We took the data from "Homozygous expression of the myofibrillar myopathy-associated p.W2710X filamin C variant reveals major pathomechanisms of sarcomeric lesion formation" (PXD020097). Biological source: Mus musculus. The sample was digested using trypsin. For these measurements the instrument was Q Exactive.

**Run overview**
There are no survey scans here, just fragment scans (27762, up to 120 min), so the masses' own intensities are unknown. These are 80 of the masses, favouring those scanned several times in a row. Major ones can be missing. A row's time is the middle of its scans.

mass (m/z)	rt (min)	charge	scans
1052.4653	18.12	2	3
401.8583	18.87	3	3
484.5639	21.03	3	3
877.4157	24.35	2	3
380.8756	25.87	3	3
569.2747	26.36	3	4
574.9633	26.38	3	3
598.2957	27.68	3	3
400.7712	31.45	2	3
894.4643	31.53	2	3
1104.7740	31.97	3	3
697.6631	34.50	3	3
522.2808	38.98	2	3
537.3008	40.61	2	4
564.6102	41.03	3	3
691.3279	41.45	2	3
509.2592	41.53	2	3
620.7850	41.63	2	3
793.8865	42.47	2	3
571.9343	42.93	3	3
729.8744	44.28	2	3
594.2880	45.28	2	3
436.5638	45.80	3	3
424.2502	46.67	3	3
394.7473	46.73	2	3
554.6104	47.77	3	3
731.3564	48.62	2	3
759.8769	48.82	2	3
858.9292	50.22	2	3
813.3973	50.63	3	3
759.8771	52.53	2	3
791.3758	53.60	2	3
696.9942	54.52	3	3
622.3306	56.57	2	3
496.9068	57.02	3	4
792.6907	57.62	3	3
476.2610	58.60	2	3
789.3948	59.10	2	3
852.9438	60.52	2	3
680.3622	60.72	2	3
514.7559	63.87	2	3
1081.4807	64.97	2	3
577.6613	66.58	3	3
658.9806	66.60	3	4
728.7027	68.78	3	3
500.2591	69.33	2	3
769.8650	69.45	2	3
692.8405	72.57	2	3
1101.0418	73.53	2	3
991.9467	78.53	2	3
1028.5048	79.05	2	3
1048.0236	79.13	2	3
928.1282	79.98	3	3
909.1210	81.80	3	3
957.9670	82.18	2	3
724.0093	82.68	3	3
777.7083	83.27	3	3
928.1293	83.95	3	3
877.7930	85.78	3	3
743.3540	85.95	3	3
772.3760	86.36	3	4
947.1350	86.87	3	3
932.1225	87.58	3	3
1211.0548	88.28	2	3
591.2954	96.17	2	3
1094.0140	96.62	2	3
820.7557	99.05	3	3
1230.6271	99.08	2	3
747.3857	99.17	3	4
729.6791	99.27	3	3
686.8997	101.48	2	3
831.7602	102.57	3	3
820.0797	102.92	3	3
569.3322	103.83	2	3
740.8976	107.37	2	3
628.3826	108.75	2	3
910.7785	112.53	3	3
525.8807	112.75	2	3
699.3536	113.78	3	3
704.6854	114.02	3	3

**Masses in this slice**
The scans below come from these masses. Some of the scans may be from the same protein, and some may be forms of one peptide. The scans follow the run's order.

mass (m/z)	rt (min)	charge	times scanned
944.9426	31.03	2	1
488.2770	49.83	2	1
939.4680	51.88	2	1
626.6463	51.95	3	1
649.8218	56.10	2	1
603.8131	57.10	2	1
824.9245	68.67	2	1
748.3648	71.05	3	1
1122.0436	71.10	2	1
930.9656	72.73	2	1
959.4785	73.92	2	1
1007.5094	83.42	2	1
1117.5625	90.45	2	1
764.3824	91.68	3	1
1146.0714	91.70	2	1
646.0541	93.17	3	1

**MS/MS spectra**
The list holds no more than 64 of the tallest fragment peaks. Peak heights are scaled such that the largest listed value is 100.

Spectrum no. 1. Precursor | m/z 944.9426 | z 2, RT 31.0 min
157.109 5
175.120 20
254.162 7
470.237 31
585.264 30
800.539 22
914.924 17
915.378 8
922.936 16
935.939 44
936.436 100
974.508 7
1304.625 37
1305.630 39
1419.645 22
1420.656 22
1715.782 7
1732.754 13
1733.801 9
Fragment assignments:
175.120: y1 +R
974.508: y8
1304.625: y12
1419.645: y13 +D
254.162: b2 +RP
470.237: b4 +TD
585.264: b5 +D
915.378: b9
157.109: y1-H2O
935.939: p-H2O++
936.436: p-NH3++
1305.630: y12 iso1
1420.656: y13 iso1
Assignment: RPTDDGGSEITGYHVER (prob. 0.90)

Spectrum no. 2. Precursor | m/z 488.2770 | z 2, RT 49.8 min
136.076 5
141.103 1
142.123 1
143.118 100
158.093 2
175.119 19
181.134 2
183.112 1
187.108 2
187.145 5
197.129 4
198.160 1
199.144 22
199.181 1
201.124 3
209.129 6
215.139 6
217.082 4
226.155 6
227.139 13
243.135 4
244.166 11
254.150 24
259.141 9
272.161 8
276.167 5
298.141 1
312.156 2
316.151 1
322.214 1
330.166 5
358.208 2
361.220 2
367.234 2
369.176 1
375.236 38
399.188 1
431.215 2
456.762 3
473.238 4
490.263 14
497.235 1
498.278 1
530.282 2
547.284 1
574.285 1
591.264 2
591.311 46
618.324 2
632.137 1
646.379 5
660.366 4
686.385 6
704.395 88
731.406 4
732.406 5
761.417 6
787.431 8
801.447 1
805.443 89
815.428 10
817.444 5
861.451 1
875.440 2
Fragment assignments: nothing assigned
Assignment: unknown

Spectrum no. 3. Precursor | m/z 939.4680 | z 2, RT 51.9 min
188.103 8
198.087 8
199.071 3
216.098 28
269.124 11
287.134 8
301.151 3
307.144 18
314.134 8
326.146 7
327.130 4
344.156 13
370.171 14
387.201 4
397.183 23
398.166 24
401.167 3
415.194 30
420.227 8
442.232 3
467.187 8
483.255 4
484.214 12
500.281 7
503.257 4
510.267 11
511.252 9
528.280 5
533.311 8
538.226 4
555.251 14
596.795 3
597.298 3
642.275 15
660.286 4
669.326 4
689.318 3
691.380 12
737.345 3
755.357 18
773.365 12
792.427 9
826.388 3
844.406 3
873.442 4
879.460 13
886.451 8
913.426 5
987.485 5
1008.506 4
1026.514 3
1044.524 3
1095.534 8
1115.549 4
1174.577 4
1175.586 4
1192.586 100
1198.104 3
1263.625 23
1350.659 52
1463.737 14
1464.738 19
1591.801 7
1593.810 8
Fragment assignments:
307.144: y2 +C[+57.0215]K
420.227: y3 +I
533.311: y4 +I
691.380: y6 +GT
792.427: y7 +T
879.460: y8 +S
1008.506: y9 +E
1095.534: y10 +S
1192.586: y11 +P
596.795: y11++
1263.625: y12 +A
1350.659: y13 +S
1463.737: y14 +I
1591.801: y16 +GA
216.098: b2 +NT
287.134: b3 +A
344.156: b4 +G
415.194: b5 +A
528.280: b6 +I
1174.577: y11-H2O
873.442: y18-H2O++
198.087: b2-H2O
199.071: b2-NH3
269.124: b3-H2O
326.146: b4-H2O
327.130: b4-NH3
397.183: b5-H2O
398.166: b5-NH3
510.267: b6-H2O
511.252: b6-NH3
597.298: b7-H2O
669.326: b8-NH3
188.103: a2
387.201: a5
500.281: a6
301.151: TAGA internal
314.134: PSE internal
401.167: PSES internal
1175.586: y11-H2O iso1
1464.738: y14 iso1
Assignment: NTAGAISAPSESTGTIIC[+57.0215]K (prob. 0.99)

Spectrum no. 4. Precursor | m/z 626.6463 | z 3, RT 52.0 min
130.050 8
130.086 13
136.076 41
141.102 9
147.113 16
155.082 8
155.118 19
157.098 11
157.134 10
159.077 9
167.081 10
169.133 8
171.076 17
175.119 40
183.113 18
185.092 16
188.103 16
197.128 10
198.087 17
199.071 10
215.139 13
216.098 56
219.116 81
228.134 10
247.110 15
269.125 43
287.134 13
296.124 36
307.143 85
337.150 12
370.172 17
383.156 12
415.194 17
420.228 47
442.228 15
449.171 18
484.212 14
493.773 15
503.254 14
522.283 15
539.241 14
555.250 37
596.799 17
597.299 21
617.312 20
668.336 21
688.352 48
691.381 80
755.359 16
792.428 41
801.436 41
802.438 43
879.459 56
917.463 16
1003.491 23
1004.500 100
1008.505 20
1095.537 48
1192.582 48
Same neutral mass as scan 3, in a different charge state and at about the same time. The peaks in common include that scan's y3, y6, y7, y8, y9, y10, y11 and y11++.
Fragment assignments:
147.113: y1 +K
307.143: y2 +C[+57.0215]
420.228: y3 +I
691.381: y6 +GTI
792.428: y7 +T
879.459: y8 +S
1008.505: y9 +E
1095.537: y10 +S
1192.582: y11 +P
596.799: y11++
216.098: b2 +NT
287.134: b3 +A
415.194: b5 +GA
130.086: y1-NH3
198.087: b2-H2O
199.071: b2-NH3
269.125: b3-H2O
597.299: b7-H2O
668.336: b8-H2O
188.103: a2
157.098: PS-CO internal
159.077: SA internal
167.081: PS-H2O internal
185.092: PS internal
197.128: TI-H2O internal
215.139: TI internal
Assignment: NTAGAISAPSESTGTIIC[+57.0215]K (prob. 0.99)

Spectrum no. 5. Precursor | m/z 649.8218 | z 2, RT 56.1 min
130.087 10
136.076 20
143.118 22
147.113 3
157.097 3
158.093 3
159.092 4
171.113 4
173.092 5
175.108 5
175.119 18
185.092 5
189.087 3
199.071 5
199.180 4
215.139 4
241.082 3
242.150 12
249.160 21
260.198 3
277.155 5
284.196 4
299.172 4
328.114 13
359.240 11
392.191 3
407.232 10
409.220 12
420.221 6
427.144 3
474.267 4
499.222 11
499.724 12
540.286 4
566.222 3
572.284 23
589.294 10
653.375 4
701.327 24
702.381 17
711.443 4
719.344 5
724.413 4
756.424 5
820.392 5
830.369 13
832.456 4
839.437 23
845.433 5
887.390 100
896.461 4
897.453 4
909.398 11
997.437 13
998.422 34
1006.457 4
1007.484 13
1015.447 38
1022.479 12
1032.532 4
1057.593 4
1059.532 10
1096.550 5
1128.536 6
Fragment assignments:
175.119: y1 +R
409.220: y3 +SF
572.284: y4 +Y
701.327: y5 +E
830.369: y6 +E
887.390: y7 +G
1015.447: y8 +Q
1128.536: y9 +I
171.113: b2 +GL
284.196: b3 +I
158.093: y1-NH3
392.191: y3-NH3
997.437: y8-H2O
998.422: y8-NH3
499.222: y8-H2O++
143.118: a2
242.150: IQ internal
299.172: IQG internal
136.076: immonium Y
499.724: y8-H2O++ iso1
Assignment: GLIQGEEYSFR (prob. 0.99)

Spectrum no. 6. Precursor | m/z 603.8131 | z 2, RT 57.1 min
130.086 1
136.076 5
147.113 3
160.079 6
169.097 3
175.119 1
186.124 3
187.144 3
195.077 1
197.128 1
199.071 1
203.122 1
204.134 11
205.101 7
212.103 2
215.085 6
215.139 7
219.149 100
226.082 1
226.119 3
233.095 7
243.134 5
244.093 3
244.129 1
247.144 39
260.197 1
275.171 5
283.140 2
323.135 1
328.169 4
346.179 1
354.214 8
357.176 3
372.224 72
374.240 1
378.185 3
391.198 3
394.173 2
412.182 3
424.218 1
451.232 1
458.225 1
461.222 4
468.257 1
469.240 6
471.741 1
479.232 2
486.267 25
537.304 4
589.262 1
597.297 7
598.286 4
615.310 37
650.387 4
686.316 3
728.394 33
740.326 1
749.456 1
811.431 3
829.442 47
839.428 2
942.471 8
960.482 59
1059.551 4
Fragment assignments:
147.113: y1 +K
204.134: y2 +G
275.171: y3 +A
372.224: y4 +P
486.267: y5 +N
615.310: y6 +E
728.394: y7 +I
829.442: y8 +T
960.482: y9 +M
1059.551: y10 +V
247.144: b2 +FV
378.185: b3 +M
479.232: b4 +T
130.086: y1-NH3
186.124: y2-H2O
354.214: y4-H2O
469.240: y5-NH3
597.297: y6-H2O
598.286: y6-NH3
811.431: y8-H2O
942.471: y9-H2O
471.741: y9-H2O++
461.222: b4-H2O
219.149: a2
169.097: PA internal
187.144: TI-CO internal
197.128: TI-H2O internal
205.101: MT-CO internal
212.103: NP internal
215.085: MT-H2O internal
215.139: TI internal
226.082: EN-H2O internal
226.119: PAG internal
233.095: MT internal
243.134: IE internal
244.093: EN internal
283.140: NPA internal
328.169: MTI-H2O internal
346.179: MTI internal
357.176: IEN internal
412.182: ENPA internal
458.225: TIEN internal
Assignment: FVMTIENPAGK (prob. 0.99)

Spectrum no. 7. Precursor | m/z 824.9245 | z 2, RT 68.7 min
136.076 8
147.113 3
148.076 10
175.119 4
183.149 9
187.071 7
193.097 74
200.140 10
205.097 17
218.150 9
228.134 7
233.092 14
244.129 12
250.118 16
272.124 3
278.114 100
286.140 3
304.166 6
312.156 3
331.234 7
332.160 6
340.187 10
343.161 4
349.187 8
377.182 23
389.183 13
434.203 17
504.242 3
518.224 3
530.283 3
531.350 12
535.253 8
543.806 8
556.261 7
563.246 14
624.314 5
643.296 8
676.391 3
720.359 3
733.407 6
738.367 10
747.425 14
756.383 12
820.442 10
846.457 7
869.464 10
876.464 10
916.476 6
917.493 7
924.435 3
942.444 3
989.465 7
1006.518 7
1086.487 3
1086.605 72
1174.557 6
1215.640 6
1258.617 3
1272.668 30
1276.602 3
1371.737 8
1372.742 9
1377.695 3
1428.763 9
Fragment assignments:
147.113: y1 +K
218.150: y2 +A
331.234: y3 +I
531.350: y5 +SL
747.425: y7 +SE
876.464: y8 +E
1086.605: y10 +PL
543.806: y10++
1215.640: y11 +E
1272.668: y12 +G
1371.737: y13 +V
1428.763: y14 +G
278.114: b2 +[+57.0215]-YG
377.182: b3 +V
434.203: b4 +G
563.246: b5 +E
989.465: b9
200.140: y2-H2O
193.097: a1
250.118: a2
349.187: a3
535.253: a5
187.071: GE internal
286.140: VGE internal
340.187: EPL internal
343.161: GVGE internal
556.261: PLESE internal
643.296: PLESES internal
136.076: immonium Y
1372.742: y13 iso1
Assignment: [+57.0215]-YGVGEPLESESLIAK (prob. 0.90)

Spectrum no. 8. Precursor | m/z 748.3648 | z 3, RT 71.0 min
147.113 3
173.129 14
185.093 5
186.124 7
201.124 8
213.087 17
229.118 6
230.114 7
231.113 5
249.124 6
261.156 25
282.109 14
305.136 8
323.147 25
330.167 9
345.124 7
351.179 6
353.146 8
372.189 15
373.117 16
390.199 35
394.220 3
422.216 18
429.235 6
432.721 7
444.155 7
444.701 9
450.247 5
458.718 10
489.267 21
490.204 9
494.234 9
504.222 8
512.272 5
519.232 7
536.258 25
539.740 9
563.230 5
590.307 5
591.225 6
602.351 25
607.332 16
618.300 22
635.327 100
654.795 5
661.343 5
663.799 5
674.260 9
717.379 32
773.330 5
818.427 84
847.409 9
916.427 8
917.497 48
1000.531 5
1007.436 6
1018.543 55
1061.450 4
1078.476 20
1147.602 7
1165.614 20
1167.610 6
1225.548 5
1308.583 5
Fragment assignments:
147.113: y1 +K
261.156: y3 +GG
390.199: y4 +E
489.267: y5 +V
602.351: y6 +L
717.379: y7 +D
818.427: y8 +T
917.497: y9 +V
1018.543: y10 +T
1165.614: y11 +F
323.147: b3 +ANH
422.216: b4 +V
536.258: b5 +N
635.327: b6 +V
847.409: b8 +PD
1007.436: b9 +C[+57.0215]
504.222: b9++
1078.476: b10 +A
539.740: b10++
1225.548: b11 +F
663.799: b12++ +T
186.124: y2-H2O
372.189: y4-H2O
450.247: y9-H2O++
1000.531: y10-H2O
1147.602: y11-H2O
305.136: b3-H2O
519.232: b5-NH3
618.300: b6-NH3
1061.450: b10-NH3
1308.583: b12-H2O
654.795: b12-H2O++
394.220: a4
607.332: a6
173.129: TV-CO internal
185.093: PD-CO internal
201.124: TV internal
213.087: PD internal
229.118: DL internal
231.113: FT-H2O internal
249.124: FT internal
330.167: TDL internal
351.179: NHV internal
373.117: PDC[+57.0215] internal
429.235: VTDL internal
444.155: PDC[+57.0215]A internal
591.225: PDC[+57.0215]AF internal
Assignment: ANHVNVPDC[+57.0215]AFTVTDLVEGGK (prob. 0.99)

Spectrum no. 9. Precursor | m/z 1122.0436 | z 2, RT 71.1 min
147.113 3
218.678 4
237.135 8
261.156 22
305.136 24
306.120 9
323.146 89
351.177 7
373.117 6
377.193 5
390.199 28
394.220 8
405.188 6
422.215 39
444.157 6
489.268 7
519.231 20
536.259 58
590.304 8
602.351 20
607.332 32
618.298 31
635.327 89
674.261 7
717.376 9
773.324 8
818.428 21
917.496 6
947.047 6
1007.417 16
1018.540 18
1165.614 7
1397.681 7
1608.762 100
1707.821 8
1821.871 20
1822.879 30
The same neutral mass as scan 8, at another charge and at about the same time. Shared peaks include scan 8's y4, y5, y6, y7, y8, y9, y10 and y11.
Fragment assignments:
147.113: y1 +K
261.156: y3 +GG
390.199: y4 +E
489.268: y5 +V
602.351: y6 +L
717.376: y7 +D
818.428: y8 +T
917.496: y9 +V
1018.540: y10 +T
1165.614: y11 +F
1608.762: y15
1707.821: y16 +V
1821.871: y17 +N
323.146: b3 +ANH
422.215: b4 +V
536.259: b5 +N
635.327: b6 +V
305.136: b3-H2O
306.120: b3-NH3
405.188: b4-NH3
519.231: b5-NH3
618.298: b6-NH3
394.220: a4
607.332: a6
237.135: HV internal
351.177: NHV internal
373.117: PDC[+57.0215] internal
444.157: PDC[+57.0215]A internal
1822.879: y17 iso1
Assignment: ANHVNVPDC[+57.0215]AFTVTDLVEGGK (prob. 0.99)

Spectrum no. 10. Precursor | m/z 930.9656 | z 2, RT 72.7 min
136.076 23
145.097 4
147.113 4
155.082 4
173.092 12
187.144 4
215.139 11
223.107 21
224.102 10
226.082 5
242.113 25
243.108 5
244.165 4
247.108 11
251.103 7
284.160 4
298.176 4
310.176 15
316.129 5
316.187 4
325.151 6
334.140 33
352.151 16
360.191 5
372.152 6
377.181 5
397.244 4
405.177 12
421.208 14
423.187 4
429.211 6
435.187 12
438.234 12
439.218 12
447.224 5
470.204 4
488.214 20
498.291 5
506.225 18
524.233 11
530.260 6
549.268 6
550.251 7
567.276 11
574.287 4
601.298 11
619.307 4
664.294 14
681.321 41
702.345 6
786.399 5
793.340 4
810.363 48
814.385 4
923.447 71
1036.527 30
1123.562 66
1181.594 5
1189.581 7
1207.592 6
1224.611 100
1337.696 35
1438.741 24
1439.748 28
Fragment assignments:
147.113: y1 +K
310.176: y2 +Y
439.218: y3 +E
567.276: y4 +Q
681.321: y5 +N
810.363: y6 +E
923.447: y7 +I
1036.527: y8 +L
1123.562: y9 +S
1224.611: y10 +T
1337.696: y11 +I
1438.741: y12 +T
173.092: b2 +AT
423.187: b4 +SY
524.233: b5 +T
421.208: y3-H2O
549.268: y4-H2O
550.251: y4-NH3
664.294: y5-NH3
793.340: y6-NH3
1207.592: y10-NH3
155.082: b2-H2O
242.113: b3-H2O
405.177: b4-H2O
506.225: b5-H2O
619.307: b6-H2O
145.097: a2
187.144: TI-CO internal
215.139: TI internal
223.107: SY-CO internal
243.108: NQ internal
251.103: SY internal
298.176: TIT-H2O internal
316.187: TIT internal
334.140: TSY-H2O internal
352.151: TSY internal
372.152: ENQ internal
136.076: immonium Y
1439.748: y12 iso1
Assignment: ATSYTITSLIENQEYK (prob. 0.99)

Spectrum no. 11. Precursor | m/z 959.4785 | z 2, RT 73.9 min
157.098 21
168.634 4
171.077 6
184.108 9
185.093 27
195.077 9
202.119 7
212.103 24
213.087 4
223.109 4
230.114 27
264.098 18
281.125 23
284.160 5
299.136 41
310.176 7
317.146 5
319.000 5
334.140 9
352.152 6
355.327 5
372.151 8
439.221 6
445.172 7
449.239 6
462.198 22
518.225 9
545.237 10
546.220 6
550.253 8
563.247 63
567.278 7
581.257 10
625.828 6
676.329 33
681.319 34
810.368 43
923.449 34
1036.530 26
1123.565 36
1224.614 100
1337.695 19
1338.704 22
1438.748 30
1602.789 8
Compared with scan 10, the neutral mass is about 57.03 Da heavier. Shared peaks include that scan's y5, y6, y7, y8, y9, y10, y11 and y12. Moved by the same mass: scan 10's b2 to 230.114, b5 to 581.257.
Fragment assignments:
310.176: y2 +YK
439.221: y3 +E
567.278: y4 +Q
681.319: y5 +N
810.368: y6 +E
923.449: y7 +I
1036.530: y8 +L
1123.565: y9 +S
1224.614: y10 +T
1337.695: y11 +I
1438.748: y12 +T
230.114: b2 +[+57.0215]-AT
317.146: b3 +S
581.257: b5 +YT
550.253: y4-NH3
212.103: b2-H2O
299.136: b3-H2O
462.198: b4-H2O
563.247: b5-H2O
676.329: b6-H2O
202.119: a2
334.140: TSY-H2O internal
352.152: TSY internal
372.151: ENQ internal
1338.704: y11 iso1
Assignment: [+57.0215]-ATSYTITSLIENQEYK (prob. 0.75)

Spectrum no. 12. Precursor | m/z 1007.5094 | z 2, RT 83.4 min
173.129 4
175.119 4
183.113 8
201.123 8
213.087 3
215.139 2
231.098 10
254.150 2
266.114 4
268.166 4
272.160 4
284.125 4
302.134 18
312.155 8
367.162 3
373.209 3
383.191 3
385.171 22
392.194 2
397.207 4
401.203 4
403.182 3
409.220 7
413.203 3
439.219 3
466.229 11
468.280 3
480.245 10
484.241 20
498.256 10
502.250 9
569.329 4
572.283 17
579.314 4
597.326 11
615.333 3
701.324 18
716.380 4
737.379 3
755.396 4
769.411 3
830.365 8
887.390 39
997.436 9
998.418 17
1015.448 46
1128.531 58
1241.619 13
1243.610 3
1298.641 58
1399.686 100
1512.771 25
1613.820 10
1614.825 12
Against scan 5, the neutral mass is about 715.38 Da heavier. Recurring here: scan 5's y1, y3, y4, y5, y6, y7, y8 and y9.
Fragment assignments:
175.119: y1 +R
409.220: y3 +SF
572.283: y4 +Y
701.324: y5 +E
830.365: y6 +E
887.390: y7 +G
1015.448: y8 +Q
1128.531: y9 +I
1241.619: y10 +L
1298.641: y11 +G
1399.686: y12 +T
1512.771: y13 +I
1613.820: y14 +T
201.123: b2 +VT
401.203: b4 +EA
502.250: b5 +T
615.333: b6 +I
716.380: b7 +T
392.194: y3-NH3
997.436: y8-H2O
998.418: y8-NH3
183.113: b2-H2O
312.155: b3-H2O
383.191: b4-H2O
484.241: b5-H2O
597.326: b6-H2O
755.396: b8-H2O
173.129: a2
373.209: a4
213.087: TE-H2O internal
215.139: TI internal
231.098: TE internal
254.150: ITG-H2O internal
272.160: ITG internal
284.125: TEA-H2O internal
302.134: TEA internal
403.182: TEAT internal
1614.825: y14 iso1
Assignment: VTEATITGLIQGEEYSFR (prob. 0.99)

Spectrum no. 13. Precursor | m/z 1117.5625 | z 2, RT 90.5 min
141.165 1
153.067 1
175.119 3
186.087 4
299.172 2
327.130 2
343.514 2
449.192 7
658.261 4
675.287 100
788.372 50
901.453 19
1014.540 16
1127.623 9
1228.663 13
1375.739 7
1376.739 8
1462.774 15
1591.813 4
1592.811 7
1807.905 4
Fragment assignments:
175.119: y1 +R
449.192: y3 +C[+57.0215]N
675.287: y5 +PE
788.372: y6 +I
901.453: y7 +I
1014.540: y8 +L
1127.623: y9 +L
1228.663: y10 +T
1375.739: y11 +F
1462.774: y12 +S
1591.813: y13 +E
186.087: b2 +AN
299.172: b3 +I
658.261: y5-NH3
1376.739: y11 iso1
1592.811: y13 iso1
Assignment: ANIENTESFTLLIIPEC[+57.0215]NR (prob. 0.99)

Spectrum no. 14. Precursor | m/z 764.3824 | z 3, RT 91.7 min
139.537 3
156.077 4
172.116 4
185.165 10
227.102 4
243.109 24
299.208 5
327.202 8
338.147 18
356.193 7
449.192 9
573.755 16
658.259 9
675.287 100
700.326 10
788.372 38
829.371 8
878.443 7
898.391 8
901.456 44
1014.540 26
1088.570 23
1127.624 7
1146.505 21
Against scan 13, this peptide measures about 57.01 Da heavier. Shared peaks include that scan's y3, y5, y6, y7, y8 and y9. Shifted by that mass: that scan's b2 to 243.109, b3 to 356.193.
Fragment assignments:
449.192: y3 +C[+57.0215]NR
675.287: y5 +PE
338.147: y5++
788.372: y6 +I
901.456: y7 +I
1014.540: y8 +L
1127.624: y9 +L
243.109: b2 +[+57.0215]-AN
356.193: b3 +I
700.326: b6 +ENT
829.371: b7 +E
658.259: y5-NH3
898.391: b8-H2O
1146.505: b10-H2O
227.102: PE internal
Assignment: [+57.0215]-ANIENTESFTLLIIPEC[+57.0215]NR (prob. 0.70)

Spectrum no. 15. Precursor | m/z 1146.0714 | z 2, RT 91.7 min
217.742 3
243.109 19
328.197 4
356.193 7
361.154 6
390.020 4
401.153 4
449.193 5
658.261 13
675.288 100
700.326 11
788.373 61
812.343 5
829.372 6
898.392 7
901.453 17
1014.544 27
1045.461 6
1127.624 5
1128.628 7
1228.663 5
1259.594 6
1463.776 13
Relative to scan 13, this peptide measures about 57.02 Da heavier. Recurring here: scan 13's y3, y5, y6, y7, y8, y9 and y10. Shifted by that mass: scan 13's b2 to 243.109, b3 to 356.193.
Fragment assignments:
449.193: y3 +C[+57.0215]NR
675.288: y5 +PE
788.373: y6 +I
901.453: y7 +I
1014.544: y8 +L
1127.624: y9 +L
1228.663: y10 +T
243.109: b2 +[+57.0215]-AN
356.193: b3 +I
700.326: b6 +ENT
829.372: b7 +E
658.261: y5-NH3
812.343: b7-NH3
898.392: b8-H2O
1045.461: b9-H2O
1259.594: b11-H2O
328.197: a3
1128.628: y9 iso1
Assignment: [+57.0215]-ANIENTESFTLLIIPEC[+57.0215]NR (prob. 0.75)

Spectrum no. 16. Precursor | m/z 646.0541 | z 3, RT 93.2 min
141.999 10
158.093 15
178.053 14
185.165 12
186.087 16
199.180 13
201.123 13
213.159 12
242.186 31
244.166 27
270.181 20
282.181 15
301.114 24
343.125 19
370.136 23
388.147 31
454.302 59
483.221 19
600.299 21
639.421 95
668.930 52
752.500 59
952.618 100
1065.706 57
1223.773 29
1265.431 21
Fragment assignments:
244.166: y2 +PK
454.302: y4 +PL
639.421: y6 +GK
752.500: y7 +L
952.618: y9 +SI
1065.706: y10 +I
1223.773: y12 +SA
668.930: y13++ +L
186.087: b2 +[+57.0215]-AG
301.114: b3 +D
388.147: b4 +S
600.299: b6 +IV
370.136: b4-H2O
483.221: b5-H2O
158.093: a2
185.165: IV-CO internal
201.123: SI internal
213.159: IV internal
Assignment: [+57.0215]-AGDSIVLSAISILGKPLPK (prob. 0.70)

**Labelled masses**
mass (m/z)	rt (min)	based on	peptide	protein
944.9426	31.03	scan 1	RPTDDGGSEITGYHVER	Ttn
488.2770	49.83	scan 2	unassigned	-
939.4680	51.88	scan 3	NTAGAISAPSESTGTIIC[+57.0215]K	Ttn
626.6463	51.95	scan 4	NTAGAISAPSESTGTIIC[+57.0215]K	Ttn
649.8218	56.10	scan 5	GLIQGEEYSFR	Ttn
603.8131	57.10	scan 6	FVMTIENPAGK	Ttn
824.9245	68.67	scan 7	[+57.0215]-YGVGEPLESESLIAK	Ttn
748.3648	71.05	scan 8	ANHVNVPDC[+57.0215]AFTVTDLVEGGK	Ttn
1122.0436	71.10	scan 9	ANHVNVPDC[+57.0215]AFTVTDLVEGGK	Ttn
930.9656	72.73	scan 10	ATSYTITSLIENQEYK	Ttn
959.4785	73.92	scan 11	[+57.0215]-ATSYTITSLIENQEYK (uncertain)	Ttn, if the peptide is right
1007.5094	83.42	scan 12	VTEATITGLIQGEEYSFR	Ttn
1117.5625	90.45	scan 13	ANIENTESFTLLIIPEC[+57.0215]NR	Ttn
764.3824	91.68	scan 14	[+57.0215]-ANIENTESFTLLIIPEC[+57.0215]NR (uncertain)	Ttn, if the peptide is right
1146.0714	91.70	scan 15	[+57.0215]-ANIENTESFTLLIIPEC[+57.0215]NR (uncertain)	Ttn, if the peptide is right
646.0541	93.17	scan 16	[+57.0215]-AGDSIVLSAISILGKPLPK (uncertain)	Ttn, if the peptide is right

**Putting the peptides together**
- Scans 1, 3, 4, 5, 6, 7, 8, 9, 10, 12 and 13: 9 peptides of Titin (Ttn, A2ASS6). These scans cover residues 22112-22132, 22141-22159, 22383-22399, 22610-22628, 22634-22644, 23602-23617, 23892-23909 and 24506-24520 of its 35213 residues. Scans 11, 14, 15 and 16 may belong here too.